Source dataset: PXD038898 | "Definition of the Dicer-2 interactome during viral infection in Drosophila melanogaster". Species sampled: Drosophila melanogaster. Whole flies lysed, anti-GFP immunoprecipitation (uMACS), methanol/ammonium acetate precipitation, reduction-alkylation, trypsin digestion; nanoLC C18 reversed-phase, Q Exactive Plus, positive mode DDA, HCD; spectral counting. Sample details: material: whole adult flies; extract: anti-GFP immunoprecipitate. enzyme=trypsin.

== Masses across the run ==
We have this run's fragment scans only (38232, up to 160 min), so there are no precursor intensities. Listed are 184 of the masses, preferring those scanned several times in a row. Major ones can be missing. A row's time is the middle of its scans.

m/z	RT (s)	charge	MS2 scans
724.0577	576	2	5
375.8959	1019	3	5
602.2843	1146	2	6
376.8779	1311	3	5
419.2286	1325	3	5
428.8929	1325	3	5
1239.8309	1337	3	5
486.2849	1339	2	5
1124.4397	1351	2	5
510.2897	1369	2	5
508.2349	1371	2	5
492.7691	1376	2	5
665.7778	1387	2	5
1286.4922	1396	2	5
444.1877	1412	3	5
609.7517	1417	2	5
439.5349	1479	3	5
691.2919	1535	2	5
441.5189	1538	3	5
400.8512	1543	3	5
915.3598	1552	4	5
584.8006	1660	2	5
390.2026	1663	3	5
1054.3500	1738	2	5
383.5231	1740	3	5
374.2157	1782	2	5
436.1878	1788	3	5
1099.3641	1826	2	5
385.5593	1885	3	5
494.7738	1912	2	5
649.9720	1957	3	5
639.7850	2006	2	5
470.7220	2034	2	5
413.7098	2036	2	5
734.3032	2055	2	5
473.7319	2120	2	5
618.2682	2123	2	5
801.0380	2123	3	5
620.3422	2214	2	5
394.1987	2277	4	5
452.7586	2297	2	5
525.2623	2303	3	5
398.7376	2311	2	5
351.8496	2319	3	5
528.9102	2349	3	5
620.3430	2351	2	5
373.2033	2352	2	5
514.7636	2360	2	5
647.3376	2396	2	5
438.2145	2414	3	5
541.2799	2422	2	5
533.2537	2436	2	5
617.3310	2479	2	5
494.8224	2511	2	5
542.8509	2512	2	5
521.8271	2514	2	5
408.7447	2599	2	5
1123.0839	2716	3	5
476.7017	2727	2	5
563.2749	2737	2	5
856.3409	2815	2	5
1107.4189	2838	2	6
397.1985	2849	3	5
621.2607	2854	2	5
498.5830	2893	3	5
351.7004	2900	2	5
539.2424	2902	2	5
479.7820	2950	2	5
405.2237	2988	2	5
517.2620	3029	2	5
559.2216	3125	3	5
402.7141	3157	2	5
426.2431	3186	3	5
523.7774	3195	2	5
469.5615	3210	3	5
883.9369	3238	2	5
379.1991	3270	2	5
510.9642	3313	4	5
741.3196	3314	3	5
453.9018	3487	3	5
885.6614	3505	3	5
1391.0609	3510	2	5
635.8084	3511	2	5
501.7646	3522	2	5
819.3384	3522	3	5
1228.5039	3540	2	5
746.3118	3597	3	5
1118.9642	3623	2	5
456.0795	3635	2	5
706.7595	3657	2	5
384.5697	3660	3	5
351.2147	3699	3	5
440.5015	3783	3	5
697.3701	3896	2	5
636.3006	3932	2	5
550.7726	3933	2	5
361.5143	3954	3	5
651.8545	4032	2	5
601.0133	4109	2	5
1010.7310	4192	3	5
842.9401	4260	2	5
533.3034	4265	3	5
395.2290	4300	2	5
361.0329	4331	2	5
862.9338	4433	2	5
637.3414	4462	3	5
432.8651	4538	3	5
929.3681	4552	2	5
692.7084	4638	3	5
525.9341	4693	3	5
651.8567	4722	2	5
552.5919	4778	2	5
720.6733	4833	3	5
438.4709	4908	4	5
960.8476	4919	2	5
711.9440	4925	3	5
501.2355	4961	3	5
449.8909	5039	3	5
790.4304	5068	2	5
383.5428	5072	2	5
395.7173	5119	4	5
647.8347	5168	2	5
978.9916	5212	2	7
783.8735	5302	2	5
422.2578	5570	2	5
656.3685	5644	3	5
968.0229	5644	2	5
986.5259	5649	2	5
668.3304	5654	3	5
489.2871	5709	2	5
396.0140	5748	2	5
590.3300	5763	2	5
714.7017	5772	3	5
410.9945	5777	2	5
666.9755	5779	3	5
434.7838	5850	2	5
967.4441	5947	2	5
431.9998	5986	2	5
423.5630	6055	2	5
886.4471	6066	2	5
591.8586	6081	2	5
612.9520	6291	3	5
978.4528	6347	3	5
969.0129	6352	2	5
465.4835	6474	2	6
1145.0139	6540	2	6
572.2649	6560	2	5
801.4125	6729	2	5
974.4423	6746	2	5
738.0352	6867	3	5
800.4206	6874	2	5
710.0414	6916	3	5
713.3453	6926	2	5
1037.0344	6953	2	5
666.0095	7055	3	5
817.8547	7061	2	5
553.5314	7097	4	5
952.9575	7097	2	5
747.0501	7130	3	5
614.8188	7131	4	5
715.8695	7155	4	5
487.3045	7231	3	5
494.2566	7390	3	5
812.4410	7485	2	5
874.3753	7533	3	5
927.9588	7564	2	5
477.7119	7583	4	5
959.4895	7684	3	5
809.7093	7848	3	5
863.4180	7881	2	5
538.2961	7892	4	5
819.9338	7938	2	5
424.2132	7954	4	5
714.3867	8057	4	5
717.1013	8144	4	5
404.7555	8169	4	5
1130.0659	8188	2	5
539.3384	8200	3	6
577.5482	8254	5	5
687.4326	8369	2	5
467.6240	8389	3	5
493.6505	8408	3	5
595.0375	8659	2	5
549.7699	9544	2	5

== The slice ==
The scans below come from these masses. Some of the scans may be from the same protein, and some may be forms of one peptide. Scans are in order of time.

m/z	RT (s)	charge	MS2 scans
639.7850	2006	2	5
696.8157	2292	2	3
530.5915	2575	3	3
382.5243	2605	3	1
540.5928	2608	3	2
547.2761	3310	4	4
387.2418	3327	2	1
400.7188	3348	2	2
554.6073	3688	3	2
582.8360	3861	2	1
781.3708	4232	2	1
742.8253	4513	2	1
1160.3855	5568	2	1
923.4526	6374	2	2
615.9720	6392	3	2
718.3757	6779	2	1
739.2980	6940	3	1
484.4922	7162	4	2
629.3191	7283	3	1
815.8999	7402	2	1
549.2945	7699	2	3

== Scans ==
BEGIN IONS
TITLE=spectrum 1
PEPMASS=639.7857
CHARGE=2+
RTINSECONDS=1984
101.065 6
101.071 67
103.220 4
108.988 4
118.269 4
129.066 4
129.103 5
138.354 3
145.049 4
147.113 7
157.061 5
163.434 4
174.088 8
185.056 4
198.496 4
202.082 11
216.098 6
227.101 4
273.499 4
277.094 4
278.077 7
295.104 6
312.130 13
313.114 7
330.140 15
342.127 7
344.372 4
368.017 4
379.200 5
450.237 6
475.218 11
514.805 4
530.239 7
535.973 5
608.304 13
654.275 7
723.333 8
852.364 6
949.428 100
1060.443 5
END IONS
Peptide candidates:
1. NSQPEDSAATMK (0.99)
From: Biorientation defective 1, isoform E (BOD1, A0A0B4KHZ9)
Fragment ions:
- y9, 949.428
- imm(Q), 101.071
- b3, 330.140
- y6, 608.304
- b3-H2O, 312.130
- y9²⁺, 475.218
- b2, 202.082
- y7, 723.333
- a2, 174.088
- b3-NH3, 313.114
- y10-H2O²⁺, 530.239
- y1, 147.113
- PED internal, 342.127
- y4, 450.237
- SQ internal, 216.098
- y3, 379.200
- y1-H2O, 129.103
- b2-NH3, 185.056
- PE internal, 227.101

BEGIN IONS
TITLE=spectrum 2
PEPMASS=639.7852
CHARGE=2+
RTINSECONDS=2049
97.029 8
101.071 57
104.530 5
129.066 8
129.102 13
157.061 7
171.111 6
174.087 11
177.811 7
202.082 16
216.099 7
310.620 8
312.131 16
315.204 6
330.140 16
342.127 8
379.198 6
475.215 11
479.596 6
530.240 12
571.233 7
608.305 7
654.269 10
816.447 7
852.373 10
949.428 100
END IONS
Same precursor as scan 1. Recurring here: that scan's b2, b3, y3, y6, y9 and y9²⁺.
Peptide candidates:
1. NSQPEDSAATMK (0.90)
From: Biorientation defective 1, isoform E (BOD1, A0A0B4KHZ9)
Fragment ions:
- y9, 949.428
- imm(Q), 101.071
- b2, 202.082
- b3, 330.140
- b3-H2O, 312.131
- y1-H2O, 129.102
- y10-H2O²⁺, 530.240
- y9²⁺, 475.215
- a2, 174.087
- y8, 852.373
- PED internal, 342.127
- SQ internal, 216.099
- y6, 608.305
- PEDSAA internal, 571.233
- y3, 379.198

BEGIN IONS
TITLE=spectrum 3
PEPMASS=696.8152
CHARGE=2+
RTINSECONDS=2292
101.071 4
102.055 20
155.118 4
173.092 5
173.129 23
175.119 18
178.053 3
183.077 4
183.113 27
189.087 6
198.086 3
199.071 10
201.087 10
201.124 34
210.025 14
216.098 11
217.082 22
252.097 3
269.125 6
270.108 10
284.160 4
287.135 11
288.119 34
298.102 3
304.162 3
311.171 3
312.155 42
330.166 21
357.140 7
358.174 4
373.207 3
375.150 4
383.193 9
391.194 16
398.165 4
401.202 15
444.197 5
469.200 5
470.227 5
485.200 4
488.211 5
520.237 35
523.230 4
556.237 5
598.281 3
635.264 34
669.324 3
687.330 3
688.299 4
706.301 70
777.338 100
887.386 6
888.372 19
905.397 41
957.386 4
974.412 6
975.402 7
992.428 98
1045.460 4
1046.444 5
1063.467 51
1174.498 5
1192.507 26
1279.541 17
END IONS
Peptide candidates:
1. LSEASQAADESER (0.99)
From: Tropomyosin-1, isoforms 33/34 (Tm1, P49455)
Fragment ions:
- y7, 777.338
- y9, 992.428
- y6, 706.301
- y10, 1063.467
- b3-H2O, 312.155
- y8, 905.397
- y4, 520.237
- SEA internal, 288.119
- y5, 635.264
- b2, 201.124
- b2-H2O, 183.113
- y11, 1192.507
- a2, 173.129
- SE internal, 217.082
- b3, 330.166
- imm(E), 102.055
- y8-NH3, 888.372
- y1, 175.119
- y12, 1279.541
- y3, 391.194
- b4, 401.202
- SQ internal, 216.098
- y2-NH3, 287.135
- SE-H2O internal, 199.071
- SEA-H2O internal, 270.108
- EA internal, 201.087
- b4-H2O, 383.193
- y9-NH3, 975.402
- SE-CO internal, 189.087
- y8-H2O, 887.386
- y9-H2O, 974.412
- b5-H2O, 470.227
- EA-CO internal, 173.092
- y8-H2O²⁺, 444.197
- y10-NH3, 1046.444
- y11-H2O, 1174.498
- imm(Q), 101.071
- y10-H2O, 1045.460
- EA-H2O internal, 183.077
- ASQA internal, 358.174
- y10-H2O²⁺, 523.230
- SEAS internal, 375.150
- prec-NH3²⁺, 688.299
- b7, 687.330
- y2, 304.162
- b6-H2O, 598.281
- SQ-H2O internal, 198.086
- b7-H2O, 669.324
- a4, 373.207

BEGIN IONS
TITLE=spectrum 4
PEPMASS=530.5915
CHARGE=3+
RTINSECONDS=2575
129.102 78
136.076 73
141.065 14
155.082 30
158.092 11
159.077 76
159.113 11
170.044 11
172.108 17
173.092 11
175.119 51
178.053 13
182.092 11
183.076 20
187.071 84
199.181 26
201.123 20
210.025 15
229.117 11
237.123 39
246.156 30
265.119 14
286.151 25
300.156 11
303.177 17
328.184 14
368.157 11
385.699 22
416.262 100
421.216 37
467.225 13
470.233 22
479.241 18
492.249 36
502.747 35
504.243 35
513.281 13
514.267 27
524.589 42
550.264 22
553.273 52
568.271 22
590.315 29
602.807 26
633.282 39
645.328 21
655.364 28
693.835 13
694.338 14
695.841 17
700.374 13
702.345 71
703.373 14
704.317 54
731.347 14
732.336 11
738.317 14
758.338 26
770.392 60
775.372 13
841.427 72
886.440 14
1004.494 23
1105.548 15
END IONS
Peptide candidates:
1. DANTRAEKAEEEAR (0.90)
From: Tropomyosin-1, isoforms 33/34 (Tm1, P49455)
Fragment ions:
- b2, 187.071
- a2, 159.077
- y12²⁺, 702.345
- y6, 704.317
- y1, 175.119
- prec-H2O³⁺, 524.589
- y5, 633.282
- y13³⁺, 492.249
- y4, 504.243
- y2, 246.156
- b7, 758.338
- b9-H2O²⁺, 470.233
- y11²⁺, 645.328
- b9²⁺, 479.241
- y12-NH3²⁺ 13C, 694.338
- b8, 886.440
- y12-NH3²⁺, 693.835
- y1-NH3, 158.092

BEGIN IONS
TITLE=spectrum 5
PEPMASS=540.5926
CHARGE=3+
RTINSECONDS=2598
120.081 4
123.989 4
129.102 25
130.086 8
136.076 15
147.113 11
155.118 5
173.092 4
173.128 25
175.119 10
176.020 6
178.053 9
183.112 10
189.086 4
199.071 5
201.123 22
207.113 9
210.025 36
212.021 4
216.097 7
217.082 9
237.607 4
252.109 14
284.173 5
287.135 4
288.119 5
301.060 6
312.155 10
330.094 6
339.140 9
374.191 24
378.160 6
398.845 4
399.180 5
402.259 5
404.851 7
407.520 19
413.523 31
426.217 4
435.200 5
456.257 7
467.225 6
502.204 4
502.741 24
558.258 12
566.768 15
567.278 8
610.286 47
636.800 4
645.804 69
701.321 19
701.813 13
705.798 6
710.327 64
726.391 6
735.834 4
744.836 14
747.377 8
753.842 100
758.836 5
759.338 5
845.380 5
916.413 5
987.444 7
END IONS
Against scan 3, the neutral mass is about 227.14 Da heavier. Shared peaks include that scan's b2 and y1. Shifted by that mass: scan 3's y4 to 747.377 (y6 here).
Peptide candidates:
1. LSEASQAADESERAR (0.99)
From: Tropomyosin-1, isoforms 33/34 (Tm1, P49455)
Fragment ions:
- y14²⁺, 753.842
- y12²⁺, 645.804
- y13²⁺, 710.327
- y11²⁺, 610.286
- a2, 173.128
- y6²⁺, 374.191
- y9²⁺, 502.741
- b2, 201.123
- y13-H2O²⁺, 701.321
- y10²⁺, 566.768
- y14-H2O²⁺, 744.836
- y13-NH3²⁺, 701.813
- y10-NH3²⁺, 558.258
- b2-H2O, 183.112
- y1, 175.119
- b3-H2O, 312.155
- SE internal, 217.082
- y6, 747.377
- SQ internal, 216.097
- y9-NH3, 987.444
- y8²⁺, 467.225
- SEA internal, 288.119
- SE-H2O internal, 199.071
- y3, 402.259
- y8-NH3, 916.413
- y7-NH3, 845.380
- SE-CO internal, 189.086
- ASQ internal, 287.135
- y12-H2O²⁺, 636.800

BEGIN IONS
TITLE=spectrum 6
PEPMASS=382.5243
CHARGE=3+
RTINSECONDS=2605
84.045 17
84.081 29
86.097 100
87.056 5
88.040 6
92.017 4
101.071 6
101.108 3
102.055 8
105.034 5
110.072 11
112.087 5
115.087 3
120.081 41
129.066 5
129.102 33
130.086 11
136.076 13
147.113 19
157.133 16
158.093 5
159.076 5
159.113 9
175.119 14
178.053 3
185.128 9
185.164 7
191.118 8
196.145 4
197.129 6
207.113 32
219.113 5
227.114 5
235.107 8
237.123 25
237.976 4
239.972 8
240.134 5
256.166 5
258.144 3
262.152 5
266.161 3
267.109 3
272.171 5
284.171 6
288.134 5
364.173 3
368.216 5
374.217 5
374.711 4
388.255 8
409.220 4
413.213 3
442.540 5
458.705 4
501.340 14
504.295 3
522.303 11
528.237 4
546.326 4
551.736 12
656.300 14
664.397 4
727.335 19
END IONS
Peptide candidates:
1. LASFAGADEHK (0.99)
From: Thioredoxin-1 (dhd, P47938)
Fragment ions:
- imm(L/I), 86.097
- imm(F), 120.081
- y1-H2O, 129.102
- y3²⁺, 207.113
- imm(K-NH3), 84.081
- y7, 727.335
- y1, 147.113
- imm(E-H2O), 84.045
- a2, 157.133
- y6, 656.300
- y1-NH3, 130.086
- imm(H), 110.072
- b2, 185.128
- SF internal, 235.107
- FA-CO internal, 191.118
- imm(E), 102.055
- y2, 284.171
- AG-CO internal, 101.071
- imm(D), 88.040
- AG internal, 129.066
- FA internal, 219.113
- AS internal, 159.076
- y4, 528.237
- EH internal, 267.109
- y2-H2O, 266.161
- y3, 413.213
- imm(K), 101.108
- y7²⁺, 364.173

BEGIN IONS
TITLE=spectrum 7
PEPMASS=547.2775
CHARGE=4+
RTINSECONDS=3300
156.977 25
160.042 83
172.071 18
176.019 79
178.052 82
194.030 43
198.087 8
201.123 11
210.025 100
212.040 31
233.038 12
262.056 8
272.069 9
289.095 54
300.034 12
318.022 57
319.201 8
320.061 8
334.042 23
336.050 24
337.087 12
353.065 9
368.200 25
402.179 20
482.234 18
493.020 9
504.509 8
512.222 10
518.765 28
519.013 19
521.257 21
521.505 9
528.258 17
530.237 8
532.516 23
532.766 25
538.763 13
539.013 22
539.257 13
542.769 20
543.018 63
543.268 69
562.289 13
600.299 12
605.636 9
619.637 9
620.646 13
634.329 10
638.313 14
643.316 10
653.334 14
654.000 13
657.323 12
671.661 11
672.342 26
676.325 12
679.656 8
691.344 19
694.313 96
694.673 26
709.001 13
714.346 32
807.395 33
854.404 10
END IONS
Peptide candidates: no confident match

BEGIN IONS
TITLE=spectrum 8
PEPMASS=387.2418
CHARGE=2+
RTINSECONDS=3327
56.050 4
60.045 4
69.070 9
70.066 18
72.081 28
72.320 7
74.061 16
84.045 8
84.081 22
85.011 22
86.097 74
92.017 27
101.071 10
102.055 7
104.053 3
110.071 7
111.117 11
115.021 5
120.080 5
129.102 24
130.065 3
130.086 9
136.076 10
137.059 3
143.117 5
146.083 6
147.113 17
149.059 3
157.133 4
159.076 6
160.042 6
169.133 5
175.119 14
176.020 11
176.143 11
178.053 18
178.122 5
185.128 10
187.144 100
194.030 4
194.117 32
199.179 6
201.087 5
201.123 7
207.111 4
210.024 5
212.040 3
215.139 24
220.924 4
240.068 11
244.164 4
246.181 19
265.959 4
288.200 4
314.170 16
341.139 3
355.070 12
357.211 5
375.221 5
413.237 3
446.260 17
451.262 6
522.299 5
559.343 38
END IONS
Peptide candidates:
1. TLIAEVK (0.99)
From: Biorientation defective 1, isoform E (BOD1, A0A0B4KHZ9)
Fragment ions:
- a2, 187.144
- imm(L/I), 86.097
- y5, 559.343
- imm(V), 72.081
- y1-H2O, 129.102
- b2, 215.139
- imm(K-NH3), 84.081
- y2, 246.181
- y1, 147.113
- y4, 446.260
- a1, 74.061
- IAE internal, 314.170
- IA internal, 185.128
- y1-NH3, 130.086
- imm(E-H2O), 84.045
- imm(E), 102.055
- y3-H2O, 357.211
- y3, 375.221
- AE internal, 201.087
- IA-CO internal, 157.133
- IAEV internal, 413.237

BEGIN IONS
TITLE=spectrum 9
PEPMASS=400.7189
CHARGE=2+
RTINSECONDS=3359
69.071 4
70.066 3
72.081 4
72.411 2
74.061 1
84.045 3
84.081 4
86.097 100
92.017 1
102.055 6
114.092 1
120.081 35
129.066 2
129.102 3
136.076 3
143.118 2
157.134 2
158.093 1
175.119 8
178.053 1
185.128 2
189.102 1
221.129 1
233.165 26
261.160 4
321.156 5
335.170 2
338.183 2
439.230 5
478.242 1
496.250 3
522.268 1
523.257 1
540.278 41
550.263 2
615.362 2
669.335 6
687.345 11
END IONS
Peptide candidates: none found

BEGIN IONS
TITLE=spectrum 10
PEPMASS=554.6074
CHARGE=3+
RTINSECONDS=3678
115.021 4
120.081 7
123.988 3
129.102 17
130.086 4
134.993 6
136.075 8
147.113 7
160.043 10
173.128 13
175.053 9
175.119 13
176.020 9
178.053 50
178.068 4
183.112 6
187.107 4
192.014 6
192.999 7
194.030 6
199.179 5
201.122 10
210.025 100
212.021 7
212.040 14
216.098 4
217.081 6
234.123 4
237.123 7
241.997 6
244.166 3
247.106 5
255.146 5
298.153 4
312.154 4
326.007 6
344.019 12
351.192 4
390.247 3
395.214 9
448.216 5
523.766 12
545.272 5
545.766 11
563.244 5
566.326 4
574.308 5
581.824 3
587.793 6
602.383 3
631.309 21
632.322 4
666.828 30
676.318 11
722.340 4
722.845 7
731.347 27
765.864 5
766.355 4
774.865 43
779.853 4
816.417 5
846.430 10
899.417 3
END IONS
Peptide candidates:
1. LSEASQAADESERIR (0.99)
From: a variant or close relative of Tropomyosin-1, isoforms 33/34 (Tm1, P49455)
Fragment ions:
- y14²⁺, 774.865
- y12²⁺, 666.828
- y13²⁺, 731.347
- y11²⁺, 631.309
- y1, 175.119
- a2, 173.128
- y9²⁺, 523.766
- b2, 201.122
- y6²⁺, 395.214
- y13-H2O²⁺ 13C, 722.845
- b2-H2O, 183.112
- y10²⁺, 587.793
- y14-H2O²⁺, 765.864
- y13-H2O²⁺, 722.340
- b3-H2O, 312.154
- y14-NH3²⁺, 766.355

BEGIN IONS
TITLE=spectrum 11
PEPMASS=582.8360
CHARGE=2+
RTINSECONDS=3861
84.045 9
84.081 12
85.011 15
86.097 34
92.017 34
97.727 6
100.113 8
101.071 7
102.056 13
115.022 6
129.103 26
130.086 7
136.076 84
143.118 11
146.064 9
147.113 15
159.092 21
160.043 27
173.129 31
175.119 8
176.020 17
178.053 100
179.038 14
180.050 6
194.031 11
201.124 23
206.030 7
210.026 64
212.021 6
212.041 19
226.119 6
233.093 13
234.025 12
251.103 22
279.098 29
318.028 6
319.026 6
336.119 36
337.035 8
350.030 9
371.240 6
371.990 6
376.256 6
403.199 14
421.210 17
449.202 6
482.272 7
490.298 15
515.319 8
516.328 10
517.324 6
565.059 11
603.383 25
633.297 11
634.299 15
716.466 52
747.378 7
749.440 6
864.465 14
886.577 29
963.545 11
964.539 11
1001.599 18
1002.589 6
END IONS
Peptide candidates:
1. YDGIILNTKK (0.99)
From: Large ribosomal subunit protein uL5 (RpL11, P46222)
Fragment ions:
- imm(Y), 136.076
- y6, 716.466
- b3, 336.119
- imm(L/I), 86.097
- y8, 886.577
- b2, 279.098
- y1-H2O, 129.103
- y5, 603.383
- a2, 251.103
- y9, 1001.599
- a4, 421.210
- y4, 490.298
- y1, 147.113
- imm(K-NH3), 84.081
- y1-NH3, 130.086
- y3, 376.256
- b4, 449.202

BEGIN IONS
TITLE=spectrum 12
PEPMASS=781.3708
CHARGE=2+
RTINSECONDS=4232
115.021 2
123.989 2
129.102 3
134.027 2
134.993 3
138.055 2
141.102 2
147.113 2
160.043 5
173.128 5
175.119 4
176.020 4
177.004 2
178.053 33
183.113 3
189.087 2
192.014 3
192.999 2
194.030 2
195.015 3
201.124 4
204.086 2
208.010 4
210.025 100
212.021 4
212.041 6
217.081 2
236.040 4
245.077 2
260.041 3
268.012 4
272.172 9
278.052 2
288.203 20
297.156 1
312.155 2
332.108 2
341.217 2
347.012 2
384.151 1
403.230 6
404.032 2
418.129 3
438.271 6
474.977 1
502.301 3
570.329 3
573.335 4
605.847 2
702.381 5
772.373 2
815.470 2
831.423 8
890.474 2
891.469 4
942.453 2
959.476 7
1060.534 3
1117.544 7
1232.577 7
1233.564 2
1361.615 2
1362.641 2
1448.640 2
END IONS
Peptide candidates:
1. LSEDGTQEEAVDIR (0.99)
From: Biorientation defective 1, isoform E (BOD1, A0A0B4KHZ9)
Fragment ions:
- y2, 288.203
- y7, 831.423
- y11, 1232.577
- y10, 1117.544
- y8, 959.476
- y3, 403.230
- y6, 702.381
- a2, 173.128
- y5, 573.335
- y1, 175.119
- b2, 201.124
- y9, 1060.534
- b2-H2O, 183.113
- y4, 502.301
- y12, 1361.615
- b3-H2O, 312.155
- y13, 1448.640
- y8-NH3, 942.453
- prec-H2O²⁺, 772.373
- SED internal, 332.108

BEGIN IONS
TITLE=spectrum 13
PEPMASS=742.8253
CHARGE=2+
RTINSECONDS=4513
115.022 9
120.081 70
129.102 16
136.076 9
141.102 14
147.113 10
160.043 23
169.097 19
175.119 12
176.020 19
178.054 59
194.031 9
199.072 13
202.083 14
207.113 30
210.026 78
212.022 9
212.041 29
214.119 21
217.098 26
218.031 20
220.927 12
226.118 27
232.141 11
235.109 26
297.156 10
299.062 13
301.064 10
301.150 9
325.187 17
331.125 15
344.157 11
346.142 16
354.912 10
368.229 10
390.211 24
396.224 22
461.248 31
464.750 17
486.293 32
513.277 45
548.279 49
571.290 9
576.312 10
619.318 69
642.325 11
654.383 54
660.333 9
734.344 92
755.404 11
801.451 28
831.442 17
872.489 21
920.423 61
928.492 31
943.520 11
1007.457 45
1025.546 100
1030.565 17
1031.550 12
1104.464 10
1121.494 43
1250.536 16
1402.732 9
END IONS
Peptide candidates:
1. FSENSWDASAGTGR (0.99)
From: Biorientation defective 1, isoform E (BOD1, A0A0B4KHZ9)
Fragment ions:
- y8, 734.344
- imm(F), 120.081
- y7, 619.318
- y9, 920.423
- y6, 548.279
- y10, 1007.457
- y11, 1121.494
- y5, 461.248
- a2, 207.113
- b2, 235.109
- b2-H2O, 217.098
- y4, 390.211
- y12, 1250.536
- b3-H2O, 346.142
- SEN internal, 331.125
- y1, 175.119
- y2, 232.141
- y11-NH3, 1104.464

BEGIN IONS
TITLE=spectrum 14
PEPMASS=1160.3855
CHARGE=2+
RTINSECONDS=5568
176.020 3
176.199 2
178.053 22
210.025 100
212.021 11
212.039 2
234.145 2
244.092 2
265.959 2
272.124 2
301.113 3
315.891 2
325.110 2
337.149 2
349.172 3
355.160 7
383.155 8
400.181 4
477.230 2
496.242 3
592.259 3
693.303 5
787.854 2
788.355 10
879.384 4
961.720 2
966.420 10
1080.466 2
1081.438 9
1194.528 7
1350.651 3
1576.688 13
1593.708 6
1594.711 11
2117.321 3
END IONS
Peptide candidates: no peptide assigned

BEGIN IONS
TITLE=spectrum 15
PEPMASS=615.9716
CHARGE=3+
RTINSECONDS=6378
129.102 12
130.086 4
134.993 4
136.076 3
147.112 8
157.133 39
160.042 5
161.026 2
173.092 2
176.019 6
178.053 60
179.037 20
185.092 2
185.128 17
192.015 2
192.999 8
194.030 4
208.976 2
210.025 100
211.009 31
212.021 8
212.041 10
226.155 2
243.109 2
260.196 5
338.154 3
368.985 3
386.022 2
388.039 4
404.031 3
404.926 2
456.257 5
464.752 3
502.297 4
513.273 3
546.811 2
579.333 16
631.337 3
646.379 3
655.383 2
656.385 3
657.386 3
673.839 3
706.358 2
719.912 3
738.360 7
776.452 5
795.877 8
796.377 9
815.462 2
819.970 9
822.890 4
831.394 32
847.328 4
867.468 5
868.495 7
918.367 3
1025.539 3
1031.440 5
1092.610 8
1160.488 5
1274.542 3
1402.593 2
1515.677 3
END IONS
Peptide candidates:
1. ALADEERMDALENQLK (0.99)
From: Tropomyosin-1, isoforms 33/34 (Tm1, P49455)
Fragment ions:
- a2, 157.133
- y14²⁺, 831.394
- b2, 185.128
- y1-H2O, 129.102
- y13²⁺ 13C, 796.377
- y13²⁺, 795.877
- y1, 147.112
- y12²⁺, 738.360
- y2, 260.196
- b9, 1031.440
- y4, 502.297
- y1-NH3, 130.086
- y11²⁺, 673.839
- y5, 631.337
- y7, 815.462

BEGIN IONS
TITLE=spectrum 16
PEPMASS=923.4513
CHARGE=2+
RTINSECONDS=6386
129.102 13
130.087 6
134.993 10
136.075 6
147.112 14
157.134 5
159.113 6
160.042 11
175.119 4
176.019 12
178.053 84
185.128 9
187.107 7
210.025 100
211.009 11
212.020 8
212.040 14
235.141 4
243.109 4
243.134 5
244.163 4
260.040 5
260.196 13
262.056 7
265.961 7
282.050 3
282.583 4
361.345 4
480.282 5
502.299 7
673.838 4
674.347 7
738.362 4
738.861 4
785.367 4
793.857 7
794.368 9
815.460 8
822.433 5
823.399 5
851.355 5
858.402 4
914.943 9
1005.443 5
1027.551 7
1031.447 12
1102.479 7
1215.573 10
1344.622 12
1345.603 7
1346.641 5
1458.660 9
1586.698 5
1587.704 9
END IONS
Same neutral mass as scan 15, at another charge and at about the same time. Shared peaks include scan 15's b2, b9, y1, y2, y4, y7, y11²⁺ and y12²⁺.
Peptide candidates:
1. ALADEERMDALENQLK (0.99)
From: Tropomyosin-1, isoforms 33/34 (Tm1, P49455)
Fragment ions:
- y1, 147.112
- y1-H2O, 129.102
- y2, 260.196
- b9, 1031.447
- b12, 1344.622
- b11, 1215.573
- b14 13C, 1587.704
- b2, 185.128
- b13, 1458.660
- prec-NH3²⁺, 914.943
- y7, 815.460
- b10, 1102.479
- b14²⁺, 793.857
- y4, 502.299
- y1-NH3, 130.087
- b14, 1586.698
- a2, 157.134
- y11²⁺, 673.838
- b7, 785.367
- y12²⁺ 13C, 738.861
- y12²⁺, 738.362

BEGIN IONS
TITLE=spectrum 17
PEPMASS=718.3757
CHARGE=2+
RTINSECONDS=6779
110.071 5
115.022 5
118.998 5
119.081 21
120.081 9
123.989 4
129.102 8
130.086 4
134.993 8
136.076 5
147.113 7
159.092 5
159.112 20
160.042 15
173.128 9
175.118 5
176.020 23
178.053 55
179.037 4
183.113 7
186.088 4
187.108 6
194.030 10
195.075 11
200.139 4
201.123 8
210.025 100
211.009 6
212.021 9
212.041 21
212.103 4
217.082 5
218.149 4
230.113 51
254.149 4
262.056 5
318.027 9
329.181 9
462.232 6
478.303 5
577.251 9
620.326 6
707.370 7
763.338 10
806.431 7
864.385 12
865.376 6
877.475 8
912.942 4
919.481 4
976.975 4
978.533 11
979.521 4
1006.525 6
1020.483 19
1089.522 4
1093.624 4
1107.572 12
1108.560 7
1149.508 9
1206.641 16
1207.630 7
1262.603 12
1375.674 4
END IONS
Peptide candidates:
1. TQVETAVNDFLAK (0.99)
From: Biorientation defective 1, isoform E (BOD1, A0A0B4KHZ9)
Fragment ions:
- b2, 230.113
- y11, 1206.641
- y10, 1107.572
- y9, 978.533
- imm(F), 120.081
- b3, 329.181
- y1-H2O, 129.102
- y8, 877.475
- y2-NH3, 201.123
- y7, 806.431
- y6, 707.370
- y1, 147.113
- y4, 478.303
- y1-NH3, 130.086
- b2-H2O, 212.103
- y2, 218.149
- y2-H2O, 200.139
Likely also present: ISAGPQSHILEGVTWDEASR, 3+, precursor 718.35. Ions: y1 175.118, y4 462.232, y6 763.338, y7 864.385, y10 1149.508, y11 1262.603

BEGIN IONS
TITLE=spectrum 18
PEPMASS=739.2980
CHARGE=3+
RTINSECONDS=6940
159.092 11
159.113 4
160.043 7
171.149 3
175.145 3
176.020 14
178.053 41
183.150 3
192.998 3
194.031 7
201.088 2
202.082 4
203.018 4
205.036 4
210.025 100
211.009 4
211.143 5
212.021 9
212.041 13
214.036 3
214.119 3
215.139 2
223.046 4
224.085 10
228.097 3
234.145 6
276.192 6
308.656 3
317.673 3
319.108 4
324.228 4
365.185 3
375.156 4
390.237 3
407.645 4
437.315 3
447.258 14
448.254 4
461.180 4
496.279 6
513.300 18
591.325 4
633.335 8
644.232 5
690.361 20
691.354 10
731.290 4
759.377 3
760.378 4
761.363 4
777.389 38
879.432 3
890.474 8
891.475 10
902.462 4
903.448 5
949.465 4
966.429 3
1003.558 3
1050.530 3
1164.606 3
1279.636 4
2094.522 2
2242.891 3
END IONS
Peptide candidates: unidentified

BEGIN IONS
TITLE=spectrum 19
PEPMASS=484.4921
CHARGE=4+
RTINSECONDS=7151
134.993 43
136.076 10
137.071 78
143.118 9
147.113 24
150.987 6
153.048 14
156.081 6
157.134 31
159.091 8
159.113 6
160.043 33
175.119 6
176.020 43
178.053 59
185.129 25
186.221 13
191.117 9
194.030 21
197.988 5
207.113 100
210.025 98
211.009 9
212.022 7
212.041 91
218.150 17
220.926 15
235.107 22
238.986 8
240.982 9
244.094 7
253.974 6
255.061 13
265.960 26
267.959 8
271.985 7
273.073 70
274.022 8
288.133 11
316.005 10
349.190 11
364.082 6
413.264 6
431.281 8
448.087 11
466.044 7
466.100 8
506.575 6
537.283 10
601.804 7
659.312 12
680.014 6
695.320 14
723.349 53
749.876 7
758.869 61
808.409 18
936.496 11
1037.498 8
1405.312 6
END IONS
Compared with scan 6, this peptide measures about 789.39 Da heavier. Shared peaks include scan 6's b2 and y1. Shifted by that mass, divided by the ion's charge: that scan's y3²⁺ to 601.804 (y10²⁺ here), y7²⁺ to 758.869 (y14²⁺ here).
Peptide candidates:
1. LASFAGADEHKLTNMMAK (0.99)
From: Thioredoxin-1 (dhd, P47938)
Fragment ions:
- y14²⁺, 758.869
- y13²⁺, 723.349
- a2, 157.134
- b2, 185.129
- y1, 147.113
- y7, 808.409
- y2, 218.150
- y6, 695.320
- y11²⁺, 659.312
- y3, 349.190
- y8, 936.496
- y9²⁺, 537.283
- GAD internal, 244.094
- y10²⁺, 601.804

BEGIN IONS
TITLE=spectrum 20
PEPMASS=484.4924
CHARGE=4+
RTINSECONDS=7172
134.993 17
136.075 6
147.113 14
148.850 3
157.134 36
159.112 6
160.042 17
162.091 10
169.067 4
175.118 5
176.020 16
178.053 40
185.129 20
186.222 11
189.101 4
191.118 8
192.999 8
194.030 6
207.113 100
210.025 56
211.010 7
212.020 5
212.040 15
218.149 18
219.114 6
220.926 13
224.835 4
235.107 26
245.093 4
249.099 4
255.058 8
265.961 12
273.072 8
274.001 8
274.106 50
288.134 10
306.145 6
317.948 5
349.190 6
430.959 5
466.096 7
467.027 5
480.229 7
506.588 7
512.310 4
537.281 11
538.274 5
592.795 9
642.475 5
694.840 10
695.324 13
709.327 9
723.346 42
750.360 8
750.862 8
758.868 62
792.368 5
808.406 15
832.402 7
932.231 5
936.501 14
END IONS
Same precursor as scan 19 and at about the same time. Shared peaks include that scan's y2, y3, y6, y7, y8, y9²⁺, y13²⁺ and y14²⁺.
Peptide candidates:
1. LASFAGADEHKLTNMMAK (0.99)
From: Thioredoxin-1 (dhd, P47938)
Fragment ions:
- y14²⁺, 758.868
- y13²⁺, 723.346
- a2, 157.134
- b2, 185.129
- y2, 218.149
- y7, 808.406
- y8, 936.501
- y1, 147.113
- y6, 695.324
- y9²⁺, 537.281
- ASF-H2O internal, 288.134
- y12²⁺, 694.840
- y10-H2O²⁺, 592.795
- y14-NH3²⁺ 13C, 750.862
- y14-NH3²⁺, 750.360
- y15²⁺, 832.402
- y4, 480.229
- y3, 349.190
- ASF internal, 306.145

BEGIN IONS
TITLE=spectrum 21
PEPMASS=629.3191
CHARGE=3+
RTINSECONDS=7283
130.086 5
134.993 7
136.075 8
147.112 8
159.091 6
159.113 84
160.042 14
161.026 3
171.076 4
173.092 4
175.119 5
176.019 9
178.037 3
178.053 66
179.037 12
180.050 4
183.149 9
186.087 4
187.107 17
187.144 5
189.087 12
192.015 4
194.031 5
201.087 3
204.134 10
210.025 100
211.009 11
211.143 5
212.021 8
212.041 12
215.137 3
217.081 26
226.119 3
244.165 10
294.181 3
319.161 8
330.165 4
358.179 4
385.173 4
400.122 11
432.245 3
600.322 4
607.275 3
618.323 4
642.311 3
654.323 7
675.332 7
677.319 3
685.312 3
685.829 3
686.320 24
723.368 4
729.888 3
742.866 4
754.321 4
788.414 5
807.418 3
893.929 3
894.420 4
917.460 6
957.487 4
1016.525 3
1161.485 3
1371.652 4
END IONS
Peptide candidates:
1. AEQGENKIVELEEELR (0.90)
From: Tropomyosin-1, isoforms 33/34 (Tm1, P49455)
Fragment ions:
- y5, 675.332
- y7, 917.460
- y1, 175.119
- y6, 788.414
- a2, 173.092
- y8, 1016.525
- b2, 201.087

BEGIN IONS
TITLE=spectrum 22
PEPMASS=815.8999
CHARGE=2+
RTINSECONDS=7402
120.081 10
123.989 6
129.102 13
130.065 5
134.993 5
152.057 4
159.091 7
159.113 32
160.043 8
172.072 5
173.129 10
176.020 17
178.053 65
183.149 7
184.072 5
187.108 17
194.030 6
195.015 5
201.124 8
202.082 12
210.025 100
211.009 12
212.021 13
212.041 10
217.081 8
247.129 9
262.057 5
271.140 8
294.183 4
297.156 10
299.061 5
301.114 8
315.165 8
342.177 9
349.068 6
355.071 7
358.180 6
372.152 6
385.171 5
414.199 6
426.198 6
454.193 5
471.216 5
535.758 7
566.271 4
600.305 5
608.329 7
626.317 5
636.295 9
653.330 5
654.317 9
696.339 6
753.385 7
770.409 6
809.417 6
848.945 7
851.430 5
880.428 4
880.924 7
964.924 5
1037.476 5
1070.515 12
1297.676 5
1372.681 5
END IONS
Peptide candidates:
1. VGNAESIVGNEINSID (0.90)
From: Seminal fluid protein (Dmel\CG43319, A0A0B4K6K5)
Fragment ions:
- a2, 129.102
- b11, 1070.515
- b4, 342.177
- y2, 247.129
- b7-NH3, 654.317
- b3, 271.140
- b8-NH3, 753.385
- b9-H2O, 809.417
- b8, 770.409
- b5-NH3, 454.193
- b5, 471.216
- b7-H2O, 653.330

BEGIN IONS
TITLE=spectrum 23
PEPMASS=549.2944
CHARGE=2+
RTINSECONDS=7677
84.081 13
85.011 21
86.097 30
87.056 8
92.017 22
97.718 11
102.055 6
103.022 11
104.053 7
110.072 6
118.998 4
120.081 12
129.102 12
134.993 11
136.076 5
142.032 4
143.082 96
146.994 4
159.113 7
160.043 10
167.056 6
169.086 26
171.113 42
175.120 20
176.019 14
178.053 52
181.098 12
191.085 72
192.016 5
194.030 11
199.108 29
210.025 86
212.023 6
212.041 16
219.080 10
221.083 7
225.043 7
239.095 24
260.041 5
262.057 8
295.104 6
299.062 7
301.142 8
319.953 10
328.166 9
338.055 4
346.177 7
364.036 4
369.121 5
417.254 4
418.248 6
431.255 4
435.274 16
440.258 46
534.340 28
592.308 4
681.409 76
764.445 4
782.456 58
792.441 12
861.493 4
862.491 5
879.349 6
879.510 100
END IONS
Peptide candidates:
1. SMPTFVFLR (0.99)
From: Thioredoxin-1 (dhd, P47938)
Fragment ions:
- y7, 879.510
- y5, 681.409
- a2, 191.085
- y6, 782.456
- y7²⁺, 440.258
- PT-CO internal, 171.113
- imm(L/I), 86.097
- PT internal, 199.108
- y4, 534.340
- y1, 175.120
- y3, 435.274
- PT-H2O internal, 181.098
- imm(F), 120.081
- b2, 219.080
- PTF-H2O internal, 328.166
- imm(M), 104.053
- PTF internal, 346.177
- y3-NH3, 418.248
- y7-NH3, 862.491
- y7-H2O, 861.493
- y7-H2O²⁺, 431.255
- y6-H2O, 764.445

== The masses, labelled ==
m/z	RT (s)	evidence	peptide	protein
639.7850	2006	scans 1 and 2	NSQPEDSAATMK	BOD1
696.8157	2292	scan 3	LSEASQAADESER	Tm1
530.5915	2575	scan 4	DANTRAEKAEEEAR	Tm1
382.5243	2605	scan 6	LASFAGADEHK	dhd
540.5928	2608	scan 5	LSEASQAADESERAR	Tm1
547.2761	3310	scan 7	unknown	-
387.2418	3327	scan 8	TLIAEVK	BOD1
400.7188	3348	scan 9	unknown	-
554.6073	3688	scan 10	LSEASQAADESERIR	a variant or close relative of Tm1
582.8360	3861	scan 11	YDGIILNTKK	RpL11
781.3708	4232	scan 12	LSEDGTQEEAVDIR	BOD1
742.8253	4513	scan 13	FSENSWDASAGTGR	BOD1
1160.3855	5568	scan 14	unknown	-
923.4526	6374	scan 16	ALADEERMDALENQLK	Tm1
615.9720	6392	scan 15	ALADEERMDALENQLK	Tm1
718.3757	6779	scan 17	TQVETAVNDFLAK	BOD1
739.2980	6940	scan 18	unknown	-
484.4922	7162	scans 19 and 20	LASFAGADEHKLTNMMAK	dhd
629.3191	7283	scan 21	AEQGENKIVELEEELR	Tm1
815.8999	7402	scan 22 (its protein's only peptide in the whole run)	VGNAESIVGNEINSID	Seminal fluid protein (A0A0B4K6K5) (rests on one peptide)
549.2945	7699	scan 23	SMPTFVFLR	dhd

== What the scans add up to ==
- Scans 1, 2, 8, 12, 13 and 17: 5 peptides of Biorientation defective 1, isoform E (BOD1, A0A0B4KHZ9). These scans cover residues 7-13, 41-53, 267-280, 795-806 and 1020-1033 of its 1151 residues.
- Scans 3, 4, 5, 10, 15, 16 and 21: 6 peptides of Tropomyosin-1, isoforms 33/34 (Tm1, P49455) or of its close relatives.
- Scans 6, 19, 20 and 23: 3 peptides of Thioredoxin-1 (dhd, P47938). These scans cover residues 73-81 and 86-103 of its 107 residues.